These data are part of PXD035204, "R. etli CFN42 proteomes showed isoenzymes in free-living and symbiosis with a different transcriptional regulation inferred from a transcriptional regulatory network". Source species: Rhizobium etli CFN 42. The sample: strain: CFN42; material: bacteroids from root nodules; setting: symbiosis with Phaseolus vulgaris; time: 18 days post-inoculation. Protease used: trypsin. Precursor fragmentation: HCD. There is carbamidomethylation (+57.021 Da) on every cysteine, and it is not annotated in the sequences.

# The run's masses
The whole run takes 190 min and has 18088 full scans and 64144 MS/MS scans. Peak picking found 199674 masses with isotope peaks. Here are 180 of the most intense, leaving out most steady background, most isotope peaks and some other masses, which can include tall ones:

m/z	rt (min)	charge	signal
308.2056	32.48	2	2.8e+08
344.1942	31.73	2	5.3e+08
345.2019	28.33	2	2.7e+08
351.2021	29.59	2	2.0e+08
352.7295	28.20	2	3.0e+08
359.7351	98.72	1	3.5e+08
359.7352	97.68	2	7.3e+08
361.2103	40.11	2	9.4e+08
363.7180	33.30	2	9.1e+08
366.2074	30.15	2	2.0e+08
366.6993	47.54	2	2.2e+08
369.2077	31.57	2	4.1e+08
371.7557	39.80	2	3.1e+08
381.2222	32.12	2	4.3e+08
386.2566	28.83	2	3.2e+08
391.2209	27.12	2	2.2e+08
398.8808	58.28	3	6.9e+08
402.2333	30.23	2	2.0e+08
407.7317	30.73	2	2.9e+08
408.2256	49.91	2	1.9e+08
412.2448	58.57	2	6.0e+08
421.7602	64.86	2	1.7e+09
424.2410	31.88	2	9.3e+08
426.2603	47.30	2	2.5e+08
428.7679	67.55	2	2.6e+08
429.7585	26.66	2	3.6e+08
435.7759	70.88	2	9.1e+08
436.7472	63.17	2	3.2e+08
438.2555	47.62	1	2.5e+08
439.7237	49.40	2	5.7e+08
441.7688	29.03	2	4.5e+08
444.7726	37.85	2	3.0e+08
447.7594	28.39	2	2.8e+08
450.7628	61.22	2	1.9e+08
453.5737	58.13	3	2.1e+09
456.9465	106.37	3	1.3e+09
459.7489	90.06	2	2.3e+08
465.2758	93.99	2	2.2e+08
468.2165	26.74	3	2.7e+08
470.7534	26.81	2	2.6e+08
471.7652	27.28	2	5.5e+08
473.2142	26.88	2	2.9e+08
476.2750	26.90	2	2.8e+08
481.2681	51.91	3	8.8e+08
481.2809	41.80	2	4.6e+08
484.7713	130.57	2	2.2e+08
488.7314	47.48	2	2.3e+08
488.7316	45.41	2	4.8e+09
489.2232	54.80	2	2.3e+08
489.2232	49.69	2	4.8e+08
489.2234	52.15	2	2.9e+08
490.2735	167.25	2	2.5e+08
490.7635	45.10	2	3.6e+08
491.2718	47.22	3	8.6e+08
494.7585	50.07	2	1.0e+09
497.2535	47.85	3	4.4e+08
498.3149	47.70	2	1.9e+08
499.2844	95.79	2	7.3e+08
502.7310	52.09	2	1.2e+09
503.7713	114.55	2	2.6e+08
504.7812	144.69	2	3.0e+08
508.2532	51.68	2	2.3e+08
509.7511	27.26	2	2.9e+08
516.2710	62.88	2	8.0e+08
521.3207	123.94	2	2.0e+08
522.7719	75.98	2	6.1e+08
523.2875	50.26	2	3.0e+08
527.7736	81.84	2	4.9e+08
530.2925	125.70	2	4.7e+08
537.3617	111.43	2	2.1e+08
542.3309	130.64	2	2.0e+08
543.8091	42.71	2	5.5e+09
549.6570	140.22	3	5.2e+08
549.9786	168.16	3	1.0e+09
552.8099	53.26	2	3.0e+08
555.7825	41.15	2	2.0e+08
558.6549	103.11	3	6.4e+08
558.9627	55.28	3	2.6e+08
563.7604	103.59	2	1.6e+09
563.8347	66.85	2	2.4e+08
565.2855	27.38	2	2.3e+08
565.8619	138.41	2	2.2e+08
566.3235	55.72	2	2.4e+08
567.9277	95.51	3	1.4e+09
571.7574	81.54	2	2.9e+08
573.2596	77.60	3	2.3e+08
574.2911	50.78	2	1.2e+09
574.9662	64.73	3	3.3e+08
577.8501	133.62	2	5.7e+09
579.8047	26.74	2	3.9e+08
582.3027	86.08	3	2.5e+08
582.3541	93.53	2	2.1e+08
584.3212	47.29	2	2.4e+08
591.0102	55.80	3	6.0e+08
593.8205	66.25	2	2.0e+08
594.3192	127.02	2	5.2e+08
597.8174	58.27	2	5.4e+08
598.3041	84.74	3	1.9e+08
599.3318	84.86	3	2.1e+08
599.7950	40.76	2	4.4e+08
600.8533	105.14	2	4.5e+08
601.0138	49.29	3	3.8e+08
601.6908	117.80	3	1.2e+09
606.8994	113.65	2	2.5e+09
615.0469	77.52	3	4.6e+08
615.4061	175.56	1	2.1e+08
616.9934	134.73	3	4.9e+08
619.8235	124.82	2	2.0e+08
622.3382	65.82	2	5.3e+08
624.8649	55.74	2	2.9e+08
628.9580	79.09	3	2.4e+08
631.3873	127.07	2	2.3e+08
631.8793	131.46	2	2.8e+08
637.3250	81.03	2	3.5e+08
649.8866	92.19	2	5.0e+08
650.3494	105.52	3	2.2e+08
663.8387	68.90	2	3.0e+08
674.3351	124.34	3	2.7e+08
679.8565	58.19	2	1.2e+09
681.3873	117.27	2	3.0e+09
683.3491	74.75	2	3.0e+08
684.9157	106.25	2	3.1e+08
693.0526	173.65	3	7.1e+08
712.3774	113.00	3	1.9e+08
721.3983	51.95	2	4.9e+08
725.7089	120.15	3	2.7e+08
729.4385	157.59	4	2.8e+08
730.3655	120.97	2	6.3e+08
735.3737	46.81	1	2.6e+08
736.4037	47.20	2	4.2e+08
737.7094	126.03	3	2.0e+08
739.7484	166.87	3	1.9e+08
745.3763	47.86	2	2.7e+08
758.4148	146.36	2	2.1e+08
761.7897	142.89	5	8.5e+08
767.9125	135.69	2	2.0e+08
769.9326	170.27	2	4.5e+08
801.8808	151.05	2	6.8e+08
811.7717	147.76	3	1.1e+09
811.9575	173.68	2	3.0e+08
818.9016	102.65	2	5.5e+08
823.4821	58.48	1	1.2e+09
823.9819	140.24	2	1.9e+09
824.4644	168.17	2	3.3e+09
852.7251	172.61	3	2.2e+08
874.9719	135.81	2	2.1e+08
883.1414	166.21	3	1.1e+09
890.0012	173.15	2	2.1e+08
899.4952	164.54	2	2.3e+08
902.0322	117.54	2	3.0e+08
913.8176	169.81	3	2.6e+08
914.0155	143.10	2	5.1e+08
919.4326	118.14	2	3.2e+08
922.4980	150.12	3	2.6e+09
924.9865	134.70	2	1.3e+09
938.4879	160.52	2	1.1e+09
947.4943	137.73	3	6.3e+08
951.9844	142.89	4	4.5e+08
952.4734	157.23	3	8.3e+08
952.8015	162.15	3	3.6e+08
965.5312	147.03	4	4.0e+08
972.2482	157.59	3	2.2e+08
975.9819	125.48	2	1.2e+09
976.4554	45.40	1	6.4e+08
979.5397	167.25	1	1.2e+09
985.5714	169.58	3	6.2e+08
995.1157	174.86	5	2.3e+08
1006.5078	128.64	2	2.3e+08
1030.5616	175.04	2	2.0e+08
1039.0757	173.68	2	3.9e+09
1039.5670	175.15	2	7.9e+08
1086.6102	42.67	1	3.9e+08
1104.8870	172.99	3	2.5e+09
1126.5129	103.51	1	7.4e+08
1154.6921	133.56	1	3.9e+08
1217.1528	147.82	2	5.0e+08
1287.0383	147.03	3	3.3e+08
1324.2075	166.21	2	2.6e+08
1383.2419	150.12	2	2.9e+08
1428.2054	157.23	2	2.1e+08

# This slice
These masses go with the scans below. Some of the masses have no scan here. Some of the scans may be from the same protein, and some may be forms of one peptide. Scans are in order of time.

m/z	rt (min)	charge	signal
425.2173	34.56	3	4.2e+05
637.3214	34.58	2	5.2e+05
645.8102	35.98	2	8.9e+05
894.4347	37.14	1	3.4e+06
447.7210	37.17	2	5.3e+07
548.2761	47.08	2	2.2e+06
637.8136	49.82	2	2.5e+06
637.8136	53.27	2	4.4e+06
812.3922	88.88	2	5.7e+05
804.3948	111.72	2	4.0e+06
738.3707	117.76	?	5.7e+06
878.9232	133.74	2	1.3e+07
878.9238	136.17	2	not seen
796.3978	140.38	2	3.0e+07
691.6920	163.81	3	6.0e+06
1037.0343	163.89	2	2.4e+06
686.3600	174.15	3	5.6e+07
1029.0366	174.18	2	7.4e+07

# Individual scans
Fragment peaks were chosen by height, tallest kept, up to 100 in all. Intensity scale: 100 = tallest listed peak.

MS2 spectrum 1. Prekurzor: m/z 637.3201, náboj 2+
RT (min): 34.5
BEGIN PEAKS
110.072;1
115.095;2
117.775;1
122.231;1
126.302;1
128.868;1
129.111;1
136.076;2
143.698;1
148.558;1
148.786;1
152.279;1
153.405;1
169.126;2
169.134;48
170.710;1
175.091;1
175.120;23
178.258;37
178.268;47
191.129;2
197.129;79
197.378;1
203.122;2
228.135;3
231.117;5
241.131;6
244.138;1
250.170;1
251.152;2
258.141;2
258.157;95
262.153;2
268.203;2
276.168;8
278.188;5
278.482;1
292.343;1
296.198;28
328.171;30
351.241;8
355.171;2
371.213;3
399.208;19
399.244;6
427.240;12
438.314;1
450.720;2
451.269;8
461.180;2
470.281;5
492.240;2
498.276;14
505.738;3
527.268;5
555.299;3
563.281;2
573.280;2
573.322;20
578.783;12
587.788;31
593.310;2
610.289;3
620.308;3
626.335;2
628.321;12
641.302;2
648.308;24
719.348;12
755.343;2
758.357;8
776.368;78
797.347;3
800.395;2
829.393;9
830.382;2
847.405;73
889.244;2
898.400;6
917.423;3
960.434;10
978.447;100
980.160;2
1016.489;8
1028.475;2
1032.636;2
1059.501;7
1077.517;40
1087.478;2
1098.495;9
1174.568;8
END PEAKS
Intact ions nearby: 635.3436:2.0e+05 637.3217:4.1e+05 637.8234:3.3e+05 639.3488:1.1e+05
Peaks accounted for: 978.447 [y10]; 258.157 [y2-H2O]; 197.129 [b2]; 776.368 [y8]; 847.405 [y9]; 169.134 [a2]; 1077.517 [y11]; 587.788 [y12++]; 328.171 [PVM internal]; 296.198 [b3]; 648.308 [y6]; 175.120 [y1]; 399.208 [PVMA internal]; 498.276 [b5]; 578.783 [y12-H2O++]; 719.348 [y7]; 427.240 [b4]; 628.321 [parent-H2O++]; 960.434 [y10-H2O]; 829.393 [y9-H2O]; 1174.568 [y12]; 276.168 [y2]; 758.357 [y8-H2O]; 1059.501 [y11-H2O]; 399.244 [a4]; 527.268 [PVMAGA internal]; 470.281 [a5]; 231.117 [VM internal]; 278.188 [b3-H2O]; 555.299 [b6]; 203.122 [VM-CO internal]; 573.280 [y5-H2O]; 830.382 [y9-NH3]; 626.335 [b7]; 268.203 [a3]
Peptide: VPVMAGAGSNNTR - very strong, 99%

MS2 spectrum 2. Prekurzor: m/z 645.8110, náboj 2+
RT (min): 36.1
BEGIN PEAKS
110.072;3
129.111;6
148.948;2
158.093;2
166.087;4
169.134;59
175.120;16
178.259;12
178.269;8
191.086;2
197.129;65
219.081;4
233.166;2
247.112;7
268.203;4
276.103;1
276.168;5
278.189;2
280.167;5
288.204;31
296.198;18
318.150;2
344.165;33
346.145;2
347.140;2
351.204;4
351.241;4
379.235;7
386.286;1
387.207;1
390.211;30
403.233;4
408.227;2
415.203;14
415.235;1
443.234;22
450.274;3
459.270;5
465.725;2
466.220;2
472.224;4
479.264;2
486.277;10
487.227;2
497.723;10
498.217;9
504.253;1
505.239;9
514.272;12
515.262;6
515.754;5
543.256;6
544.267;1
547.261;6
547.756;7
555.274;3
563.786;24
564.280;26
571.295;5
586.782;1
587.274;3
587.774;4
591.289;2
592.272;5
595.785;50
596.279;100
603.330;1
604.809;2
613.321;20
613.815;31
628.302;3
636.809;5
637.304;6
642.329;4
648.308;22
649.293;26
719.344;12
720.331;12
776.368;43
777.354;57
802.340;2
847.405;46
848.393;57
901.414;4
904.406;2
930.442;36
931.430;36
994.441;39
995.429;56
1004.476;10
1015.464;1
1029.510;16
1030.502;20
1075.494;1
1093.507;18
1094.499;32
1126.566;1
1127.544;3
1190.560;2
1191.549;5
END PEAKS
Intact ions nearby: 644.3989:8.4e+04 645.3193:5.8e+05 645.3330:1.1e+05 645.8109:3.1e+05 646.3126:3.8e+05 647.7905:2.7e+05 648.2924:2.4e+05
Relative to scan 1, the neutral mass is about 16.98 Da heavier. Recurring here: that scan's b2, b3, y1 and y2. Moved by the same mass, divided by the ion's charge: that scan's y10 to 995.429, y11 to 1094.499, y12 to 1191.549, y12++ to 596.279.
Peaks accounted for: 596.279 [y12++]; 197.129 [b2]; 169.134 [a2]; 777.354 [y8]; 848.393 [y9]; 995.429 [y10]; 931.430 [y10-CH4SO]; 344.165 [PVM[+15.9949] internal]; 1094.499 [y11]; 613.815 [parent-CH4SO++]; 390.211 [y3]; 564.280 [y12-CH4SO++]; 649.293 [y6]; 443.234 [b4]; 1030.502 [y11-CH4SO]; 296.198 [b3]; 175.120 [y1]; 415.203 [PVM[+15.9949]A internal]; 720.331 [y7]; 514.272 [b5]; 486.277 [a5]; 498.217 [y10++]; 505.239 [y4]; 247.112 [VM[+15.9949] internal]; 379.235 [b4-CH4SO]; 547.756 [y11++]; 637.304 [parent-NH3++]; 1191.549 [y12]; 276.168 [y2]; 571.295 [b6]; 592.272 [y5]; 636.809 [parent-H2O++]; 515.754 [y11-CH4SO++]; 268.203 [a3]; 901.414 [b10]; 642.329 [b7]; 587.774 [y12-H2O++ iso1]; 472.224 [PVM[+15.9949]AG internal]; 219.081 [M[+15.9949]A internal]; 1127.544 [y12-CH4SO]; 587.274 [y12-H2O++]; 450.274 [b5-CH4SO]; 487.227 [y4-H2O]; 318.150 [VM[+15.9949]A internal]; 191.086 [M[+15.9949]A-CO internal]; 347.140 [M[+15.9949]AGA internal]; 466.220 [y10-CH4SO++]; 278.189 [b3-H2O]; 158.093 [y1-NH3]; 1015.464 [b11]; 276.103 [M[+15.9949]AG internal]
Peptide: VPVM[+15.9949]AGAGSN[+0.9840]NTR - strong, 95%

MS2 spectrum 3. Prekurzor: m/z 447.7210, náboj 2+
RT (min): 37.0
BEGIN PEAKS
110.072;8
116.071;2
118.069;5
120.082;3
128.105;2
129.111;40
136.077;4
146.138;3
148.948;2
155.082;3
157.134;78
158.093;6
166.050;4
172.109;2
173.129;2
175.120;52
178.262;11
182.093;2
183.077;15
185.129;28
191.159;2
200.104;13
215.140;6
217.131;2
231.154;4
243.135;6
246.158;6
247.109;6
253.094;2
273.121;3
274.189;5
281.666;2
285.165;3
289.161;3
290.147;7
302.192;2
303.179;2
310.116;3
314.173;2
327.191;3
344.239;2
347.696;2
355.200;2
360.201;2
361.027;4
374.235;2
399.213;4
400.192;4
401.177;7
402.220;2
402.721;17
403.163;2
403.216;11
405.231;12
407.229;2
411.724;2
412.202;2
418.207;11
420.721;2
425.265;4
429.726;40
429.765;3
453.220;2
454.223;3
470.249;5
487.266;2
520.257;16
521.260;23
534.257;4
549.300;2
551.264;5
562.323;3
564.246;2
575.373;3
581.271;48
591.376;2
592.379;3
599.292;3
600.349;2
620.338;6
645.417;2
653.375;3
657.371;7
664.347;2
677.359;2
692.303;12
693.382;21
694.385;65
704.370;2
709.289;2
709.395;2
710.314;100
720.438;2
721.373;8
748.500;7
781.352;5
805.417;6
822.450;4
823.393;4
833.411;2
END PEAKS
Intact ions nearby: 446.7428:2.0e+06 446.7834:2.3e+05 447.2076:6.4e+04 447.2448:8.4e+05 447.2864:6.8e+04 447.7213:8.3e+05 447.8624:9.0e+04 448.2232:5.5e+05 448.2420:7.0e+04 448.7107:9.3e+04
Peaks accounted for: 710.314 [y5]; 157.134 [a2]; 175.120 [y1]; 581.271 [y4]; 185.129 [b2]; 692.303 [y5-H2O]; 418.207 [y3]; 290.147 [y2]; 401.177 [y3-NH3]; 215.140 [LE-CO internal]; 243.135 [LE internal]; 158.093 [y1-NH3]; 534.257 [LEYQ internal]; 823.393 [y6]; 136.077 [imm(Y)]; 400.192 [y3-H2O]; 273.121 [y2-NH3]; 314.173 [b3]; 564.246 [y4-NH3]; 412.202 [y6++]
Peptide: ALEYQDR - very strong, 99%

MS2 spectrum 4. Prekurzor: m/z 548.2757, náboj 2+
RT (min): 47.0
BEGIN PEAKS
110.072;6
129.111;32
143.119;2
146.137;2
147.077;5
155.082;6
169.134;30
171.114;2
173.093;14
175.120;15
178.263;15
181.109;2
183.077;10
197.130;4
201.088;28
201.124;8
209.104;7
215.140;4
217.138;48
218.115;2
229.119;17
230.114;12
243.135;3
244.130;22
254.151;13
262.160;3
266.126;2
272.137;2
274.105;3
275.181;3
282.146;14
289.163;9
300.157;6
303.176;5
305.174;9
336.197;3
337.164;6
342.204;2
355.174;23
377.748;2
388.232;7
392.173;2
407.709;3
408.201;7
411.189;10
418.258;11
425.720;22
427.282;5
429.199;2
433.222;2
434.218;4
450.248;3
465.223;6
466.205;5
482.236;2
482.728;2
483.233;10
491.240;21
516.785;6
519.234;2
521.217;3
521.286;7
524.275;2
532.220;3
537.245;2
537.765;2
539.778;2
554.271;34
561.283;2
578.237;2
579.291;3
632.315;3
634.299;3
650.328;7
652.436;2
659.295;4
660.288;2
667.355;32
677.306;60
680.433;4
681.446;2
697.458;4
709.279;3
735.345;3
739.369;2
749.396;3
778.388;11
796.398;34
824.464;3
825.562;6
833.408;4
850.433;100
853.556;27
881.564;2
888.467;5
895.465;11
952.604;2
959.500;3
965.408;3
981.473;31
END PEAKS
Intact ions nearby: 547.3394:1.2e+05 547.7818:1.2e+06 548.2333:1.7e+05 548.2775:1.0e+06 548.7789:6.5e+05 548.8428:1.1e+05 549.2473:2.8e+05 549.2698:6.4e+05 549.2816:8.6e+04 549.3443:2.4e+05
Peaks accounted for: 554.271 [y5]; 796.398 [y7]; 667.355 [y6]; 201.088 [b2]; 355.174 [y3]; 282.146 [b3-H2O]; 173.093 [a2]; 895.465 [y8]; 778.388 [y7-H2O]; 483.233 [y4]; 411.189 [b4-H2O]; 183.077 [b2-H2O]; 650.328 [y6-NH3]; 408.201 [AQHA internal]; 337.164 [y3-H2O]; 110.072 [imm(H)]; 465.223 [y4-H2O]; 300.157 [b3]; 466.205 [y4-NH3]; 147.077 [y1]; 450.248 [LAQH internal]; 429.199 [b4]; 537.245 [y5-NH3]; 218.115 [y2]; 524.275 [b5-H2O]; 342.204 [VEL internal]
Peptide: EAVELAQHAQ - very strong, 99%

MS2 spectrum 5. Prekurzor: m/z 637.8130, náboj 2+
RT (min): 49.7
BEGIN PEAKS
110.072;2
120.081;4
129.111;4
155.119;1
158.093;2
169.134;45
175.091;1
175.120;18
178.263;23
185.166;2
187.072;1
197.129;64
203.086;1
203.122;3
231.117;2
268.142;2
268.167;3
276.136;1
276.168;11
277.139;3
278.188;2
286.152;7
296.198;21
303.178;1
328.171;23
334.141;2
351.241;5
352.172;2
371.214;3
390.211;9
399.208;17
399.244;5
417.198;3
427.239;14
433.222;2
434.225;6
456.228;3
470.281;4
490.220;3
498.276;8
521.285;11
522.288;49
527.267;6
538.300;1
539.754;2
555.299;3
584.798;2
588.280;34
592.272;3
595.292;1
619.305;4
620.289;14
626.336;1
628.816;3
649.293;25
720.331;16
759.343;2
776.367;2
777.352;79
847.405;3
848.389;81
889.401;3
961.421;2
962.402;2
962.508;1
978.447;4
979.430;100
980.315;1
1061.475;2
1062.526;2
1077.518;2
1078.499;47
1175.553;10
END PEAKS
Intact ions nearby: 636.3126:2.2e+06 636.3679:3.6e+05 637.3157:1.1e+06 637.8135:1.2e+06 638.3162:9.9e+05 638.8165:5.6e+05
Against scan 1, this peptide measures about 0.99 Da heavier. Shared peaks include that scan's b2, b3, b4, b5, b6, b7, y1 and y2. Moved by the same mass: that scan's y6 to 649.293, y7 to 720.331, y8 to 777.352, y9 to 848.389, y10 to 979.430.
Peaks accounted for: 979.430 [y10]; 848.389 [y9]; 777.352 [y8]; 197.129 [b2]; 1078.499 [y11]; 169.134 [a2]; 588.280 [y12++]; 649.293 [y6]; 328.171 [PVM internal]; 296.198 [b3]; 175.120 [y1]; 399.208 [PVMA internal]; 720.331 [y7]; 427.239 [b4]; 276.168 [y2]; 1175.553 [y12]; 390.211 [y3]; 498.276 [b5]; 527.267 [PVMAGA internal]; 399.244 [a4]; 470.281 [a5]; 203.122 [VM-CO internal]; 456.228 [PVMAG internal]; 592.272 [y5]; 490.220 [y10++]; 555.299 [b6]; 231.117 [VM internal]; 278.188 [b3-H2O]; 962.402 [y10-NH3]; 158.093 [y1-NH3]; 759.343 [y8-H2O]; 539.754 [y11++]; 961.421 [y10-H2O]; 1061.475 [y11-NH3]; 175.091 [MA-CO internal]; 203.086 [MA internal]; 626.336 [b7]
Peptide: VPVMAGAGSN[+0.9840]NTR - strong, 95%

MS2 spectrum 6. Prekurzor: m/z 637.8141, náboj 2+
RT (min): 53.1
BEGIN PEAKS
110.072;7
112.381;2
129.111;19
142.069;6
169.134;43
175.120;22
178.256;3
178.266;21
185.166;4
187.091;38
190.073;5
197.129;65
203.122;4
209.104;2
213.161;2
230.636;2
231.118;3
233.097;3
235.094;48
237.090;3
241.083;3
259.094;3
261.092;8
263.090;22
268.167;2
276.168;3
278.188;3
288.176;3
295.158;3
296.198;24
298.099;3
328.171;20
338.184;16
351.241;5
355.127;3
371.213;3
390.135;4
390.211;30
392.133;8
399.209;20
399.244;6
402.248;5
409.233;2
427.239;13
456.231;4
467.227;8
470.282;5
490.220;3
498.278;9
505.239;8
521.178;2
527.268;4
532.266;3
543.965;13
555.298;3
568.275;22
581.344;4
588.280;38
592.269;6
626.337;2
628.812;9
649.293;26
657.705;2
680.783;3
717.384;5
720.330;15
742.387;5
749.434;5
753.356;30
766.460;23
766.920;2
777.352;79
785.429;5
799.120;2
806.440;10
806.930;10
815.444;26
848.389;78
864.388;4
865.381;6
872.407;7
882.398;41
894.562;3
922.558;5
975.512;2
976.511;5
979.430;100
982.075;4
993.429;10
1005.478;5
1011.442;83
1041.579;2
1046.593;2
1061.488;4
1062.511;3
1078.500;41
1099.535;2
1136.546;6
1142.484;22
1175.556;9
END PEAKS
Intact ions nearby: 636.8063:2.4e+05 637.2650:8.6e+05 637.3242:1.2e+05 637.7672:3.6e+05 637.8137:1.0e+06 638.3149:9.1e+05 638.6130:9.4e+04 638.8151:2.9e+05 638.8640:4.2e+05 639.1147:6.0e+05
Same precursor as scan 5, but 3 min later. Shared peaks include scan 5's y7, y8, y9, y10, y10++, y11, y12 and y12++.
Peaks accounted for: 979.430 [y10]; 777.352 [y8]; 848.389 [y9]; 197.129 [b2]; 169.134 [a2]; 1078.500 [y11]; 588.280 [y12++]; 390.211 [y3]; 649.293 [y6]; 296.198 [b3]; 175.120 [y1]; 328.171 [PVM internal]; 399.209 [PVMA internal]; 720.330 [y7]; 427.239 [b4]; 1175.556 [y12]; 498.278 [b5]; 628.812 [parent-H2O++]; 505.239 [y4]; 592.269 [y5]; 399.244 [a4]; 470.282 [a5]; 527.268 [PVMAGA internal]; 456.231 [PVMAG internal]; 203.122 [VM-CO internal]; 490.220 [y10++]; 278.188 [b3-H2O]; 276.168 [y2]; 555.298 [b6]; 231.118 [VM internal]; 626.337 [b7]; 409.233 [b4-H2O]
Peptide: VPVMAGAGSN[+0.9840]NTR - very strong, 98%

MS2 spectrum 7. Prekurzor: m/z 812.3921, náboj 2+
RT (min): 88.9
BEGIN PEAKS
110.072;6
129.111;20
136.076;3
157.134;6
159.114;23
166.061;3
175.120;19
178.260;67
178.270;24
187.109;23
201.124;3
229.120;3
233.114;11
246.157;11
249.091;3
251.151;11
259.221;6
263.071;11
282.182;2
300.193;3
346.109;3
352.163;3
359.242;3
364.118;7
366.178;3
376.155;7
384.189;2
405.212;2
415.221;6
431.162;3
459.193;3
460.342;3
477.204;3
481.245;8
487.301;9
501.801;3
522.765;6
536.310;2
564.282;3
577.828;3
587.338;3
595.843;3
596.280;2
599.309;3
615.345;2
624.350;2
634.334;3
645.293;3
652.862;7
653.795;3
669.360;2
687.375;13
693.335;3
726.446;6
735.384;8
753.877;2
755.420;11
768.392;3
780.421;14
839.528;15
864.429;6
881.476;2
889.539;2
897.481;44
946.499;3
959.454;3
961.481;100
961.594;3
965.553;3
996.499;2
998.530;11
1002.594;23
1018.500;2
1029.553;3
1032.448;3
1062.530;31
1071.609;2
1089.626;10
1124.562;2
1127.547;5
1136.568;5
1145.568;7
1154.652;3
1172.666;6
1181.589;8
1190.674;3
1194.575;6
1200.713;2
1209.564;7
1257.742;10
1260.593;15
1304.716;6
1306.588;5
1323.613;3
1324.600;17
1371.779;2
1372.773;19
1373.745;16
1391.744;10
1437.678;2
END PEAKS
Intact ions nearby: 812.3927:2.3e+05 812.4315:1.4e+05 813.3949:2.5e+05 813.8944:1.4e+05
Peaks accounted for: 961.481 [y9]; 897.481 [y9-CH4SO]; 1062.530 [y10]; 187.109 [b2]; 159.114 [a2]; 175.120 [y1]; 1324.600 [y12]; 1260.593 [y12-CH4SO]; 246.157 [y2]; 998.530 [y10-CH4SO]; 487.301 [y5]; 735.384 [y7]; 481.245 [y9++]; 376.155 [IDM[+15.9949] internal]; 1209.564 [y11]; 1145.568 [y11-CH4SO]; 364.118 [DM[+15.9949]T internal]; 415.221 [b4]; 864.429 [y8]; 522.765 [y10-H2O++]; 1306.588 [y12-H2O]; 359.242 [y3]; 653.795 [y12-H2O++]; 634.334 [y6]; 599.309 [b6-CH4SO]; 346.109 [DM[+15.9949]T-H2O internal]; 645.293 [b6-H2O]; 477.204 [IDM[+15.9949]T internal]; 300.193 [b3]; 1437.678 [y13]; 282.182 [b3-H2O]; 596.280 [y11-H2O++]
Peptide: SVIDM[+15.9949]TPETM[+15.9949]GALAR - very strong, 99%

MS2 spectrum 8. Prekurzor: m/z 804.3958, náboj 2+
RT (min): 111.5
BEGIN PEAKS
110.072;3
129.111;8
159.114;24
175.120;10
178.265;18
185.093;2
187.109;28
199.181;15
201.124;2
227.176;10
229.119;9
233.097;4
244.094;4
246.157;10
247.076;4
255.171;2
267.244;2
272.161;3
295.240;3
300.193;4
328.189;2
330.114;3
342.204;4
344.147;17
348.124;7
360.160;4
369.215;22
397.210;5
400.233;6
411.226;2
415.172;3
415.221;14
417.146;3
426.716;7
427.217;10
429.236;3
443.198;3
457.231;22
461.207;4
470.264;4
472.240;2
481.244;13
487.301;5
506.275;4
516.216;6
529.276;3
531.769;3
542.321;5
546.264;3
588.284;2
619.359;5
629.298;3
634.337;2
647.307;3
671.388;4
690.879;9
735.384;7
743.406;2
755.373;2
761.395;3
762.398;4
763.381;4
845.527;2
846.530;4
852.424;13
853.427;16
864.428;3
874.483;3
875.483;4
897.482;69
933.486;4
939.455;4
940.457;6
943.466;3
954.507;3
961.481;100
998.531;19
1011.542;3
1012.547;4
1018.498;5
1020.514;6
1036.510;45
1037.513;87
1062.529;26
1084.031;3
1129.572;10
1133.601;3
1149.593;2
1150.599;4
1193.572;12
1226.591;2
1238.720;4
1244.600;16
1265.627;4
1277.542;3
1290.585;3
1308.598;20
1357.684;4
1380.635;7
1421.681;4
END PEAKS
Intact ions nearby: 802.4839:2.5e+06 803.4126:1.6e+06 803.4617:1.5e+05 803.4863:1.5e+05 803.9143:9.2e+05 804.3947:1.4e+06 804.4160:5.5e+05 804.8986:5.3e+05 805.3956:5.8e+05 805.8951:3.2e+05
Relative to scan 7, this peptide measures about 15.99 Da lighter. Shared peaks include that scan's y2, y5, y6, y7, y8, y9, y9++ and y10. Shifted by that mass: that scan's y11 to 1193.572, y12 to 1308.598, y13 to 1421.681.
Peaks accounted for: 961.481 [y9]; 897.482 [y9-CH4SO]; 187.109 [b2]; 1062.529 [y10]; 159.114 [a2]; 1308.598 [y12]; 998.531 [y10-CH4SO]; 1244.600 [y12-CH4SO]; 415.221 [b4]; 481.244 [y9++]; 1193.572 [y11]; 175.120 [y1]; 1129.572 [y11-CH4SO]; 246.157 [y2]; 735.384 [y7]; 348.124 [DMT internal]; 397.210 [b4-H2O]; 487.301 [y5]; 1421.681 [y13]; 300.193 [b3]; 461.207 [IDMT internal]; 360.160 [IDM internal]; 671.388 [y7-CH4SO]; 1357.684 [y13-CH4SO]; 864.428 [y8]; 1290.585 [y12-H2O]; 531.769 [y10++]; 330.114 [DMT-H2O internal]; 629.298 [b6-H2O]; 647.307 [b6]; 943.466 [y9-H2O]; 546.264 [b5]; 472.240 [y9-H2O++]; 634.337 [y6]; 588.284 [y11-H2O++]; 328.189 [VID internal]
Peptide: SVIDMTPETM[+15.9949]GALAR - very strong, 99%
Probably mixed in: LIDDLPSPPEEPQR [z=2] - 227.176 [b2]; 342.204 [b3]; 400.233 [y3]; 457.231 [b4]; 529.276 [y4]; 755.373 [y6]; 852.424 [y7]; 939.455 [y8]; 1036.510 [y9]; 1149.593 [y10]

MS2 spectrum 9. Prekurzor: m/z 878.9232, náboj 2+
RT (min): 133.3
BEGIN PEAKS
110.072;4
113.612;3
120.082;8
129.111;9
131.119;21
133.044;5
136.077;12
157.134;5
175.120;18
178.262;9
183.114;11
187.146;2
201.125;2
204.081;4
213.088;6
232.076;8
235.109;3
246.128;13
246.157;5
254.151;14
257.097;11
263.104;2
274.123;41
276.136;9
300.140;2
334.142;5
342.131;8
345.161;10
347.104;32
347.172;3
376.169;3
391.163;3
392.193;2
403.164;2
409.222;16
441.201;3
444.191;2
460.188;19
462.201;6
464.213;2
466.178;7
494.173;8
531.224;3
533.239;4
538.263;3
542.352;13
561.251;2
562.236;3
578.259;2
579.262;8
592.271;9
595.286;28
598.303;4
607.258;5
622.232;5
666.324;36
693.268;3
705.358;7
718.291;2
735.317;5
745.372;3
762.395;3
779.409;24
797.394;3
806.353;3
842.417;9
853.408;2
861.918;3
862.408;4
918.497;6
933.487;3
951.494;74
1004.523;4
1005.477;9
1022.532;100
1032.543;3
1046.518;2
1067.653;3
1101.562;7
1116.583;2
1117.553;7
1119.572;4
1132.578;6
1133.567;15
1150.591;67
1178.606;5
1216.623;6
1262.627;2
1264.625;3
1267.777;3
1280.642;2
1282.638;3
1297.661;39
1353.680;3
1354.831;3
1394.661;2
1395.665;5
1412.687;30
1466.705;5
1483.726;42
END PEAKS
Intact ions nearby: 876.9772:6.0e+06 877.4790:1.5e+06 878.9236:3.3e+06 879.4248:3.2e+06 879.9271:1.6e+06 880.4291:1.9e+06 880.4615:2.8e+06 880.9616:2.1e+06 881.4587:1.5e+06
Peaks accounted for: 1022.532 [y10]; 951.494 [y9]; 1150.591 [y11]; 1483.726 [y14]; 274.123 [b2]; 1297.661 [y12]; 666.324 [y6]; 347.104 [CAD internal]; 1412.687 [y13]; 595.286 [y5]; 779.409 [y7]; 460.188 [b4]; 175.120 [y1]; 409.222 [y3]; 1133.567 [y11-NH3]; 246.128 [a2]; 136.077 [imm(Y)]; 345.161 [b3]; 276.136 [FQ internal]; 120.082 [imm(F)]; 232.076 [CA internal]; 579.262 [a5]; 494.173 [CADF internal]; 1132.578 [y11-H2O]; 462.201 [ADFQ internal]; 246.157 [y2]; 1395.665 [y13-NH3]; 735.317 [b6]; 607.258 [b5]; 133.044 [imm(C(cam))]; 334.142 [ADF internal]; 1466.705 [y14-NH3]; 1004.523 [y10-H2O]; 204.081 [CA-CO internal]; 347.172 [FQA internal]; 538.263 [y4]; 235.109 [YA internal]; 933.487 [y9-H2O]; 806.353 [b7]; 391.163 [DFQ internal]; 392.193 [y3-NH3]; 263.104 [DF internal]; 1280.642 [y12-NH3]; 718.291 [b6-NH3]; 578.259 [y5-NH3]
Peptide: LCADFQAATLAGEYAR - very strong, 99%

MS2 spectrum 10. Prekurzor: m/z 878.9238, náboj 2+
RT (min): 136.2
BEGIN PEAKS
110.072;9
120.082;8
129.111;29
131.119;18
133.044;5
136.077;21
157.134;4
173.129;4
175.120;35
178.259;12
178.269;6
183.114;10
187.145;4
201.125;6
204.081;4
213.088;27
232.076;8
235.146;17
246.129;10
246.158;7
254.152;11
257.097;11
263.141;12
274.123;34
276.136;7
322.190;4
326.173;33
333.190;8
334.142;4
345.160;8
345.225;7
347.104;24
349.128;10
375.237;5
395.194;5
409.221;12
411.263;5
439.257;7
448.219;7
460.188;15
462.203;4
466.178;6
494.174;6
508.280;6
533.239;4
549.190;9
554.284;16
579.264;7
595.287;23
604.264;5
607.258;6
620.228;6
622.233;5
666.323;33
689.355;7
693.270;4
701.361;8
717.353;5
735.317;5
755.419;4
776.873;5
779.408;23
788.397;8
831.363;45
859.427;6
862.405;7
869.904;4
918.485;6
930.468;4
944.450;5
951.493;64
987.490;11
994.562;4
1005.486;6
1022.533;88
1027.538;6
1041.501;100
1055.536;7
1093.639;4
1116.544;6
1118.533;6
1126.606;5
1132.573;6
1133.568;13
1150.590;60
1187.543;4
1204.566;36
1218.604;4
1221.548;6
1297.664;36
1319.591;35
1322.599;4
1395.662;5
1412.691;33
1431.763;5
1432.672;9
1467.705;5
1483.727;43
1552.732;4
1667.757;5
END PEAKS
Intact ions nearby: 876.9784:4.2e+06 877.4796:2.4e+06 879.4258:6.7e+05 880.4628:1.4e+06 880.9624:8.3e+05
Same precursor as scan 9, but 3 min later. Recurring here: scan 9's y6, y7, y9, y10, y11, y12, y13 and y14.
Peaks accounted for: 1022.533 [y10]; 951.493 [y9]; 1150.590 [y11]; 1483.727 [y14]; 1297.664 [y12]; 175.120 [y1]; 274.123 [b2]; 1412.691 [y13]; 666.323 [y6]; 347.104 [CAD internal]; 779.408 [y7]; 595.287 [y5]; 136.077 [imm(Y)]; 460.188 [b4]; 1133.568 [y11-NH3]; 409.221 [y3]; 246.129 [a2]; 345.160 [b3]; 232.076 [CA internal]; 120.082 [imm(F)]; 579.264 [a5]; 246.158 [y2]; 276.136 [FQ internal]; 494.174 [CADF internal]; 607.258 [b5]; 1132.573 [y11-H2O]; 1395.662 [y13-NH3]; 735.317 [b6]; 133.044 [imm(C(cam))]; 204.081 [CA-CO internal]; 462.203 [ADFQ internal]; 334.142 [ADF internal]
Peptide: LCADFQAATLAGEYAR - very strong, 99%

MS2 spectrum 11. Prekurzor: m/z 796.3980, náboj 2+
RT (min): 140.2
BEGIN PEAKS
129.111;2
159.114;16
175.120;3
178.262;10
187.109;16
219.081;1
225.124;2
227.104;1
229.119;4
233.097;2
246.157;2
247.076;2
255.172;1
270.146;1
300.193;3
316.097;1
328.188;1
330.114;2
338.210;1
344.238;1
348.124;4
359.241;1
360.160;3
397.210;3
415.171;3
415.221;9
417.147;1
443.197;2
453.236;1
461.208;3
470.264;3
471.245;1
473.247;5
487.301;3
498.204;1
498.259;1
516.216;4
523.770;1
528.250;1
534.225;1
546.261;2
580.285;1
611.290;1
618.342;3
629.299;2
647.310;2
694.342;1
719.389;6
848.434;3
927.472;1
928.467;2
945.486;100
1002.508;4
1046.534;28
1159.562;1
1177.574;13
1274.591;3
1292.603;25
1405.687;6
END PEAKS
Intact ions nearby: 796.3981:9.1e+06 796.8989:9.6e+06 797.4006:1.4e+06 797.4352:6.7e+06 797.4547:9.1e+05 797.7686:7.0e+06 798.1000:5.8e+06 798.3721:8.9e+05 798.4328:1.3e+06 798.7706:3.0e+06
Relative to scan 8, the neutral mass is about 16.00 Da lighter. Shared peaks include that scan's b2, b3, b4, b5, b6, y1, y2 and y5. Shifted by that mass, divided by the ion's charge: that scan's y6 to 618.342, y7 to 719.389, y8 to 848.434, y9 to 945.486, y9++ to 473.247.
Peaks accounted for: 945.486 [y9]; 1046.534 [y10]; 1292.603 [y12]; 187.109 [b2]; 159.114 [a2]; 1177.574 [y11]; 415.221 [b4]; 719.389 [y7]; 1405.687 [y13]; 473.247 [y9++]; 516.216 [PETMG internal]; 229.119 [ID internal]; 348.124 [DMT internal]; 487.301 [y5]; 1274.591 [y12-H2O]; 175.120 [y1]; 848.434 [y8]; 397.210 [b4-H2O]; 618.342 [y6]; 300.193 [b3]; 461.208 [IDMT internal]; 360.160 [IDM internal]; 233.097 [MT internal]; 629.299 [b6-H2O]; 928.467 [y9-NH3]; 330.114 [DMT-H2O internal]; 247.076 [DM internal]; 647.310 [b6]; 546.261 [b5]; 246.157 [y2]; 1159.562 [y11-H2O]; 694.342 [y13-H2O++]; 927.472 [y9-H2O]; 359.241 [y3]; 523.770 [y10++]; 528.250 [b5-H2O]; 580.285 [y11-H2O++]; 328.188 [VID internal]; 219.081 [DM-CO internal]; 227.104 [PE internal]
Peptide: SVIDMTPETMGALAR - very strong, 99%

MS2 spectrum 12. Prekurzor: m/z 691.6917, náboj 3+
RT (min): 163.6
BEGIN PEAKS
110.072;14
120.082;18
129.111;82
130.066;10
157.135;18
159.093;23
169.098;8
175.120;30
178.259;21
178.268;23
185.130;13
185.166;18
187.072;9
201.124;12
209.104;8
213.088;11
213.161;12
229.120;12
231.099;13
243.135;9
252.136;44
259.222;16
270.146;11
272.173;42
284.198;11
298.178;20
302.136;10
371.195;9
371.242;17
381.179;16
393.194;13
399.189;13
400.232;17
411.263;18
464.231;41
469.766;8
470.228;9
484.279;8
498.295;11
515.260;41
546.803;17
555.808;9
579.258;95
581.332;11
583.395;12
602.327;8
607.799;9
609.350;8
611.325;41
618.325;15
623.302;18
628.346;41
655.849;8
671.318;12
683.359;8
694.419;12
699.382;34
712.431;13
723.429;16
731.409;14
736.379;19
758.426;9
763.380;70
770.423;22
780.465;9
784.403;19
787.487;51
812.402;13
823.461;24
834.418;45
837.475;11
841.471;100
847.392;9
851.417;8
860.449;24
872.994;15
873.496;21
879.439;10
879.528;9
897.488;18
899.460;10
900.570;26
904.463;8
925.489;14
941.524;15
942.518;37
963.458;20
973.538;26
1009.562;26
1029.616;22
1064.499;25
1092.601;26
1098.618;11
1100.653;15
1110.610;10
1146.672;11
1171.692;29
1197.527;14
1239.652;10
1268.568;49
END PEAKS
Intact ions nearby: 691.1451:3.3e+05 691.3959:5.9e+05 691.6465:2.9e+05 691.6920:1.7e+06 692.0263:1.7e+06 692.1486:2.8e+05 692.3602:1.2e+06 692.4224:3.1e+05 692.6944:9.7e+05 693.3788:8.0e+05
Peaks accounted for: 841.471 [b8]; 579.258 [y5]; 763.380 [y7]; 834.418 [y8]; 252.136 [PAT-H2O internal]; 515.260 [y5-CH4SO]; 464.231 [y4]; 628.346 [y6-CH4SO]; 699.382 [y7-CH4SO]; 175.120 [y1]; 1009.562 [b10]; 1092.601 [b11-H2O]; 823.461 [b8-H2O]; 770.423 [y8-CH4SO]; 298.178 [b3]; 963.458 [y9]; 411.263 [b4]; 400.232 [y4-CH4SO]; 399.189 [EPAT internal]; 393.194 [y3]; 712.431 [b7]; 694.419 [b7-H2O]; 270.146 [PAT internal]; 498.295 [b5]; 581.332 [b6-H2O]; 879.439 [y17-H2O++]; 302.136 [ATE internal]; 899.460 [y9-CH4SO]; 1110.610 [b11]; 1239.652 [b12]; 607.799 [y12-H2O++]; 371.195 [AAID internal]; 470.228 [PATEA internal]
Peptide: SPLLSTLEPATEAAIDAAM[+15.9949]R - very strong, 98%

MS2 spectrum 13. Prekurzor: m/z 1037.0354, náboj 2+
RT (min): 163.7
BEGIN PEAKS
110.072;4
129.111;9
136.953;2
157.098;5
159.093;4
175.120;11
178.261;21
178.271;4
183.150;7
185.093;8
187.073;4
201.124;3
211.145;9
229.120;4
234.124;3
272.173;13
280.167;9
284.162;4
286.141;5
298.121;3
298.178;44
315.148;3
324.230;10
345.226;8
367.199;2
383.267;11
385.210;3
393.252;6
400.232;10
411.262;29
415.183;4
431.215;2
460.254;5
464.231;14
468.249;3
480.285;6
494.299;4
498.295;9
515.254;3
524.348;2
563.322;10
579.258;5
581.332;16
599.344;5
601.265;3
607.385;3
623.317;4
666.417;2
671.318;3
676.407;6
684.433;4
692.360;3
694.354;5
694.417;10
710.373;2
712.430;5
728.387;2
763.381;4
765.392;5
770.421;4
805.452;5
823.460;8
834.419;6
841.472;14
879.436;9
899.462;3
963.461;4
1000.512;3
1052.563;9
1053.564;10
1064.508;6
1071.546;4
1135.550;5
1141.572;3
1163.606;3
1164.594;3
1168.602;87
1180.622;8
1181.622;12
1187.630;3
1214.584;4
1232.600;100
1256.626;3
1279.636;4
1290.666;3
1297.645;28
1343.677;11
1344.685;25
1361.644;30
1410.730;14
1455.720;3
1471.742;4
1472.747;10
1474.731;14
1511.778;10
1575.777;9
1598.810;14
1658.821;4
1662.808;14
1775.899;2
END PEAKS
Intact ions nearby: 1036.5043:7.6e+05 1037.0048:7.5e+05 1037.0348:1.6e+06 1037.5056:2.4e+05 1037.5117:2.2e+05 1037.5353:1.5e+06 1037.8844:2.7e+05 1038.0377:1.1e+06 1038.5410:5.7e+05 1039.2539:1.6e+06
Same neutral mass as scan 12, in a different charge state and at about the same time. Recurring here: scan 12's b7, b8, y1, y4, y5, y7, y8 and y9.
Peaks accounted for: 1232.600 [y12]; 1168.602 [y12-CH4SO]; 298.178 [b3]; 1361.644 [y13]; 411.262 [b4]; 1297.645 [y13-CH4SO]; 581.332 [b6-H2O]; 1598.810 [y16-CH4SO]; 841.472 [b8]; 1662.808 [y16]; 1474.731 [y14]; 464.231 [y4]; 1410.730 [y14-CH4SO]; 383.267 [a4]; 175.120 [y1]; 694.417 [b7-H2O]; 324.230 [PLL internal]; 400.232 [y4-CH4SO]; 1511.778 [y15-CH4SO]; 1575.777 [y15]; 498.295 [b5]; 280.167 [b3-H2O]; 211.145 [PL internal]; 185.093 [b2]; 823.460 [b8-H2O]; 183.150 [PL-CO internal]; 393.252 [b4-H2O]; 480.285 [b5-H2O]; 1064.508 [y10]; 834.419 [y8]; 599.344 [b6]; 579.258 [y5]; 157.098 [a2]; 712.430 [b7]; 1135.550 [y11]; 684.433 [a7]; 1214.584 [y12-H2O]; 770.421 [y8-CH4SO]; 187.073 [DA internal]; 1071.546 [y11-CH4SO]; 229.120 [ID internal]; 763.381 [y7]; 963.461 [y9]; 1000.512 [y10-CH4SO]; 899.462 [y9-CH4SO]; 385.210 [EAAI internal]; 201.124 [LS internal]; 431.215 [STLE internal]; 1775.899 [y17]
Peptide: SPLLSTLEPATEAAIDAAM[+15.9949]R - very strong, 99%

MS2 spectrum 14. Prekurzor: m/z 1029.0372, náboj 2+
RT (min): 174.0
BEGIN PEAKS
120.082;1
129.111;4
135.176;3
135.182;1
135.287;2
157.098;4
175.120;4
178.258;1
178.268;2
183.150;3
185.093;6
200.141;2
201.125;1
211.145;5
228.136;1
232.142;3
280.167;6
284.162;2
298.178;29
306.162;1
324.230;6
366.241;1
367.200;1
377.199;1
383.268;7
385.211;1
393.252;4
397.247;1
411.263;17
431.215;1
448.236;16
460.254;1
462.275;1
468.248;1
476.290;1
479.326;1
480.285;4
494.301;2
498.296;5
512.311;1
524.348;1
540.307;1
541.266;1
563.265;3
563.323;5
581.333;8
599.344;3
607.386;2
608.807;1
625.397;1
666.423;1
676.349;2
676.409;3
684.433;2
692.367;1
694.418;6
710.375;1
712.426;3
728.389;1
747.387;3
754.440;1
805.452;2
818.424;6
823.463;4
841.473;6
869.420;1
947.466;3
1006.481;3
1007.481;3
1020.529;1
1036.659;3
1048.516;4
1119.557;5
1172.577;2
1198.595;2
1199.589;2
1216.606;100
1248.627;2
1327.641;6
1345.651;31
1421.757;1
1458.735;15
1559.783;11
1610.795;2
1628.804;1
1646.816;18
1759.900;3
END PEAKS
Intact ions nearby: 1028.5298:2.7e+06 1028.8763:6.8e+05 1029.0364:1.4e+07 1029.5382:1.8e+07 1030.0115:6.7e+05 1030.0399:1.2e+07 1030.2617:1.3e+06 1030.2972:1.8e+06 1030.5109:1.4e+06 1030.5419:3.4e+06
Compared with scan 12, this peptide measures about 15.99 Da lighter. Recurring here: that scan's b3, b4, b5, b7, b8 and y1. Shifted by that mass: scan 12's y3 to 377.199, y4 to 448.236, y5 to 563.265, y7 to 747.387, y8 to 818.424.
Peaks accounted for: 1216.606 [y12]; 1345.651 [y13]; 298.178 [b3]; 1646.816 [y16]; 411.263 [b4]; 448.236 [y4]; 1458.735 [y14]; 1559.783 [y15]; 581.333 [b6-H2O]; 383.268 [a4]; 818.424 [y8]; 694.418 [b7-H2O]; 185.093 [b2]; 841.473 [b8]; 1327.641 [y13-H2O]; 280.167 [b3-H2O]; 324.230 [PLL internal]; 1119.557 [y11]; 211.145 [PL internal]; 498.296 [b5]; 157.098 [a2]; 1048.516 [y10]; 823.463 [b8-H2O]; 393.252 [b4-H2O]; 480.285 [b5-H2O]; 175.120 [y1]; 563.265 [y5]; 947.466 [y9]; 712.426 [b7]; 183.150 [PL-CO internal]; 1759.900 [y17]; 599.344 [b6]; 747.387 [y7]; 684.433 [a7]; 1199.589 [y12-NH3]; 1198.595 [y12-H2O]; 676.349 [y6]; 1628.804 [y16-H2O]; 431.215 [STLE internal]; 377.199 [y3]; 512.311 [PLLST internal]; 608.807 [y12++]; 201.125 [LS internal]; 1020.529 [parent-NH3++]; 385.211 [EAAI internal]; 541.266 [PATEAA internal]; 625.397 [PLLSTL internal]; 306.162 [y2]
Peptide: SPLLSTLEPATEAAIDAAMR - very strong, 99%

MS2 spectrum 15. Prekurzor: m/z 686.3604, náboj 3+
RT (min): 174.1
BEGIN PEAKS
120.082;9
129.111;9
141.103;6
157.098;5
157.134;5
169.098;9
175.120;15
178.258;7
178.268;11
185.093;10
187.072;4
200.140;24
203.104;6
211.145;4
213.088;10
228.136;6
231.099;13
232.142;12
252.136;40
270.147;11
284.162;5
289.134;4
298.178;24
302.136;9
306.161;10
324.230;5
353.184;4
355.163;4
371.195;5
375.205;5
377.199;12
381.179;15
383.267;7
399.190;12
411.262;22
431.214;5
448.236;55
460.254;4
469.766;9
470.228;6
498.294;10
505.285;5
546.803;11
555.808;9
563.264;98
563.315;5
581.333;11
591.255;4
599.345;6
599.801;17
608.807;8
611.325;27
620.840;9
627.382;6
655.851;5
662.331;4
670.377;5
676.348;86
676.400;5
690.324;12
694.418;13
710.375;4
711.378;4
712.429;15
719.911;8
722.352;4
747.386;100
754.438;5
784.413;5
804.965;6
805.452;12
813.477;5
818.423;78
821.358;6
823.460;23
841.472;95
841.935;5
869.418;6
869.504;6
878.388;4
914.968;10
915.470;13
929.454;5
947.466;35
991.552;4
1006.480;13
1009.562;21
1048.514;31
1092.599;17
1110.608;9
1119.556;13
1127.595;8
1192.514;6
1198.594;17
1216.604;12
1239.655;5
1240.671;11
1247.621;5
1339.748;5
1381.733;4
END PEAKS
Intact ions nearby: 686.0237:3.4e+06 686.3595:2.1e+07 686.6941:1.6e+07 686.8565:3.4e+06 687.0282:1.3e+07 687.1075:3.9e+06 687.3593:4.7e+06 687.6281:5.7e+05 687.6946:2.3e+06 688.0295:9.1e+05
The same neutral mass as scan 14, at another charge and at about the same time. The peaks in common include that scan's y6, y7, y8, y9, y10, y11, y12 and y12++.
Peaks accounted for: 747.386 [y7]; 563.264 [y5]; 841.472 [b8]; 676.348 [y6]; 818.423 [y8]; 448.236 [y4]; 252.136 [PAT-H2O internal]; 947.466 [y9]; 1048.514 [y10]; 298.178 [b3]; 823.460 [b8-H2O]; 411.262 [b4]; 1009.562 [b10]; 599.801 [y12-H2O++]; 1092.599 [b11-H2O]; 1198.594 [y12-H2O]; 712.429 [b7]; 175.120 [y1]; 231.099 [TE internal]; 1119.556 [y11]; 694.418 [b7-H2O]; 377.199 [y3]; 399.190 [EPAT internal]; 1216.604 [y12]; 270.147 [PAT internal]; 581.333 [b6-H2O]; 213.088 [TE-H2O internal]; 498.294 [b5]; 306.161 [y2]; 185.093 [b2]; 169.098 [PA internal]; 1110.608 [b11]; 302.136 [ATE internal]; 608.807 [y12++]; 383.267 [a4]; 203.104 [TE-CO internal]; 141.103 [PA-CO internal]; 599.345 [b6]; 470.228 [PATEA internal]; 157.098 [a2]; 1239.655 [b12]; 371.195 [AAID internal]; 813.477 [a8]; 431.214 [STLE internal]; 324.230 [PLL internal]; 929.454 [y9-H2O]; 289.134 [y2-NH3]; 991.552 [b10-H2O]; 211.145 [PL internal]; 1381.733 [b14]; 187.072 [DA internal]
Peptide: SPLLSTLEPATEAAIDAAMR - strong, 95%

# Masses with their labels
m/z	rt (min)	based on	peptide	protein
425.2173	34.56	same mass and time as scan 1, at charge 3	VPVMAGAGSNNTR	dapAch2
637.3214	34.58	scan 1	VPVMAGAGSNNTR	dapAch2
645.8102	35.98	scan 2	VPVM[+15.9949]AGAGSN[+0.9840]NTR	dapAch2
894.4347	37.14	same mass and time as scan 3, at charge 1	ALEYQDR	dapAch2
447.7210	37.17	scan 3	ALEYQDR	dapAch2
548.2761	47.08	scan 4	EAVELAQHAQ	dapAch2
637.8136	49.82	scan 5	VPVMAGAGSN[+0.9840]NTR	dapAch2
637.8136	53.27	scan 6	VPVMAGAGSN[+0.9840]NTR	dapAch2
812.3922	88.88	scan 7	SVIDM[+15.9949]TPETM[+15.9949]GALAR	dapAch2
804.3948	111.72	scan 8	SVIDMTPETM[+15.9949]GALAR	dapAch2
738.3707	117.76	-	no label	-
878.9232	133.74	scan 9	LCADFQAATLAGEYAR	dapAch2
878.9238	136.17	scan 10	LCADFQAATLAGEYAR	dapAch2
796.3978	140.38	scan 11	SVIDMTPETMGALAR	dapAch2
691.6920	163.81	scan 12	SPLLSTLEPATEAAIDAAM[+15.9949]R	dapAch2
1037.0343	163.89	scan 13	SPLLSTLEPATEAAIDAAM[+15.9949]R	dapAch2
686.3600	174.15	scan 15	SPLLSTLEPATEAAIDAAMR	dapAch2
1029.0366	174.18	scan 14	SPLLSTLEPATEAAIDAAMR	dapAch2

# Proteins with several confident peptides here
- Scans 1, 2, 3, 4, 5, 6, 7, 8, 9, 10, 11, 12, 13, 14 and 15: 6 peptides of 4-hydroxy-tetrahydrodipicolinate synthase (dapAch2, Q2KAF2). These scans cover residues 71-93, 139-153, 214-236 and 269-288 of its 294 residues.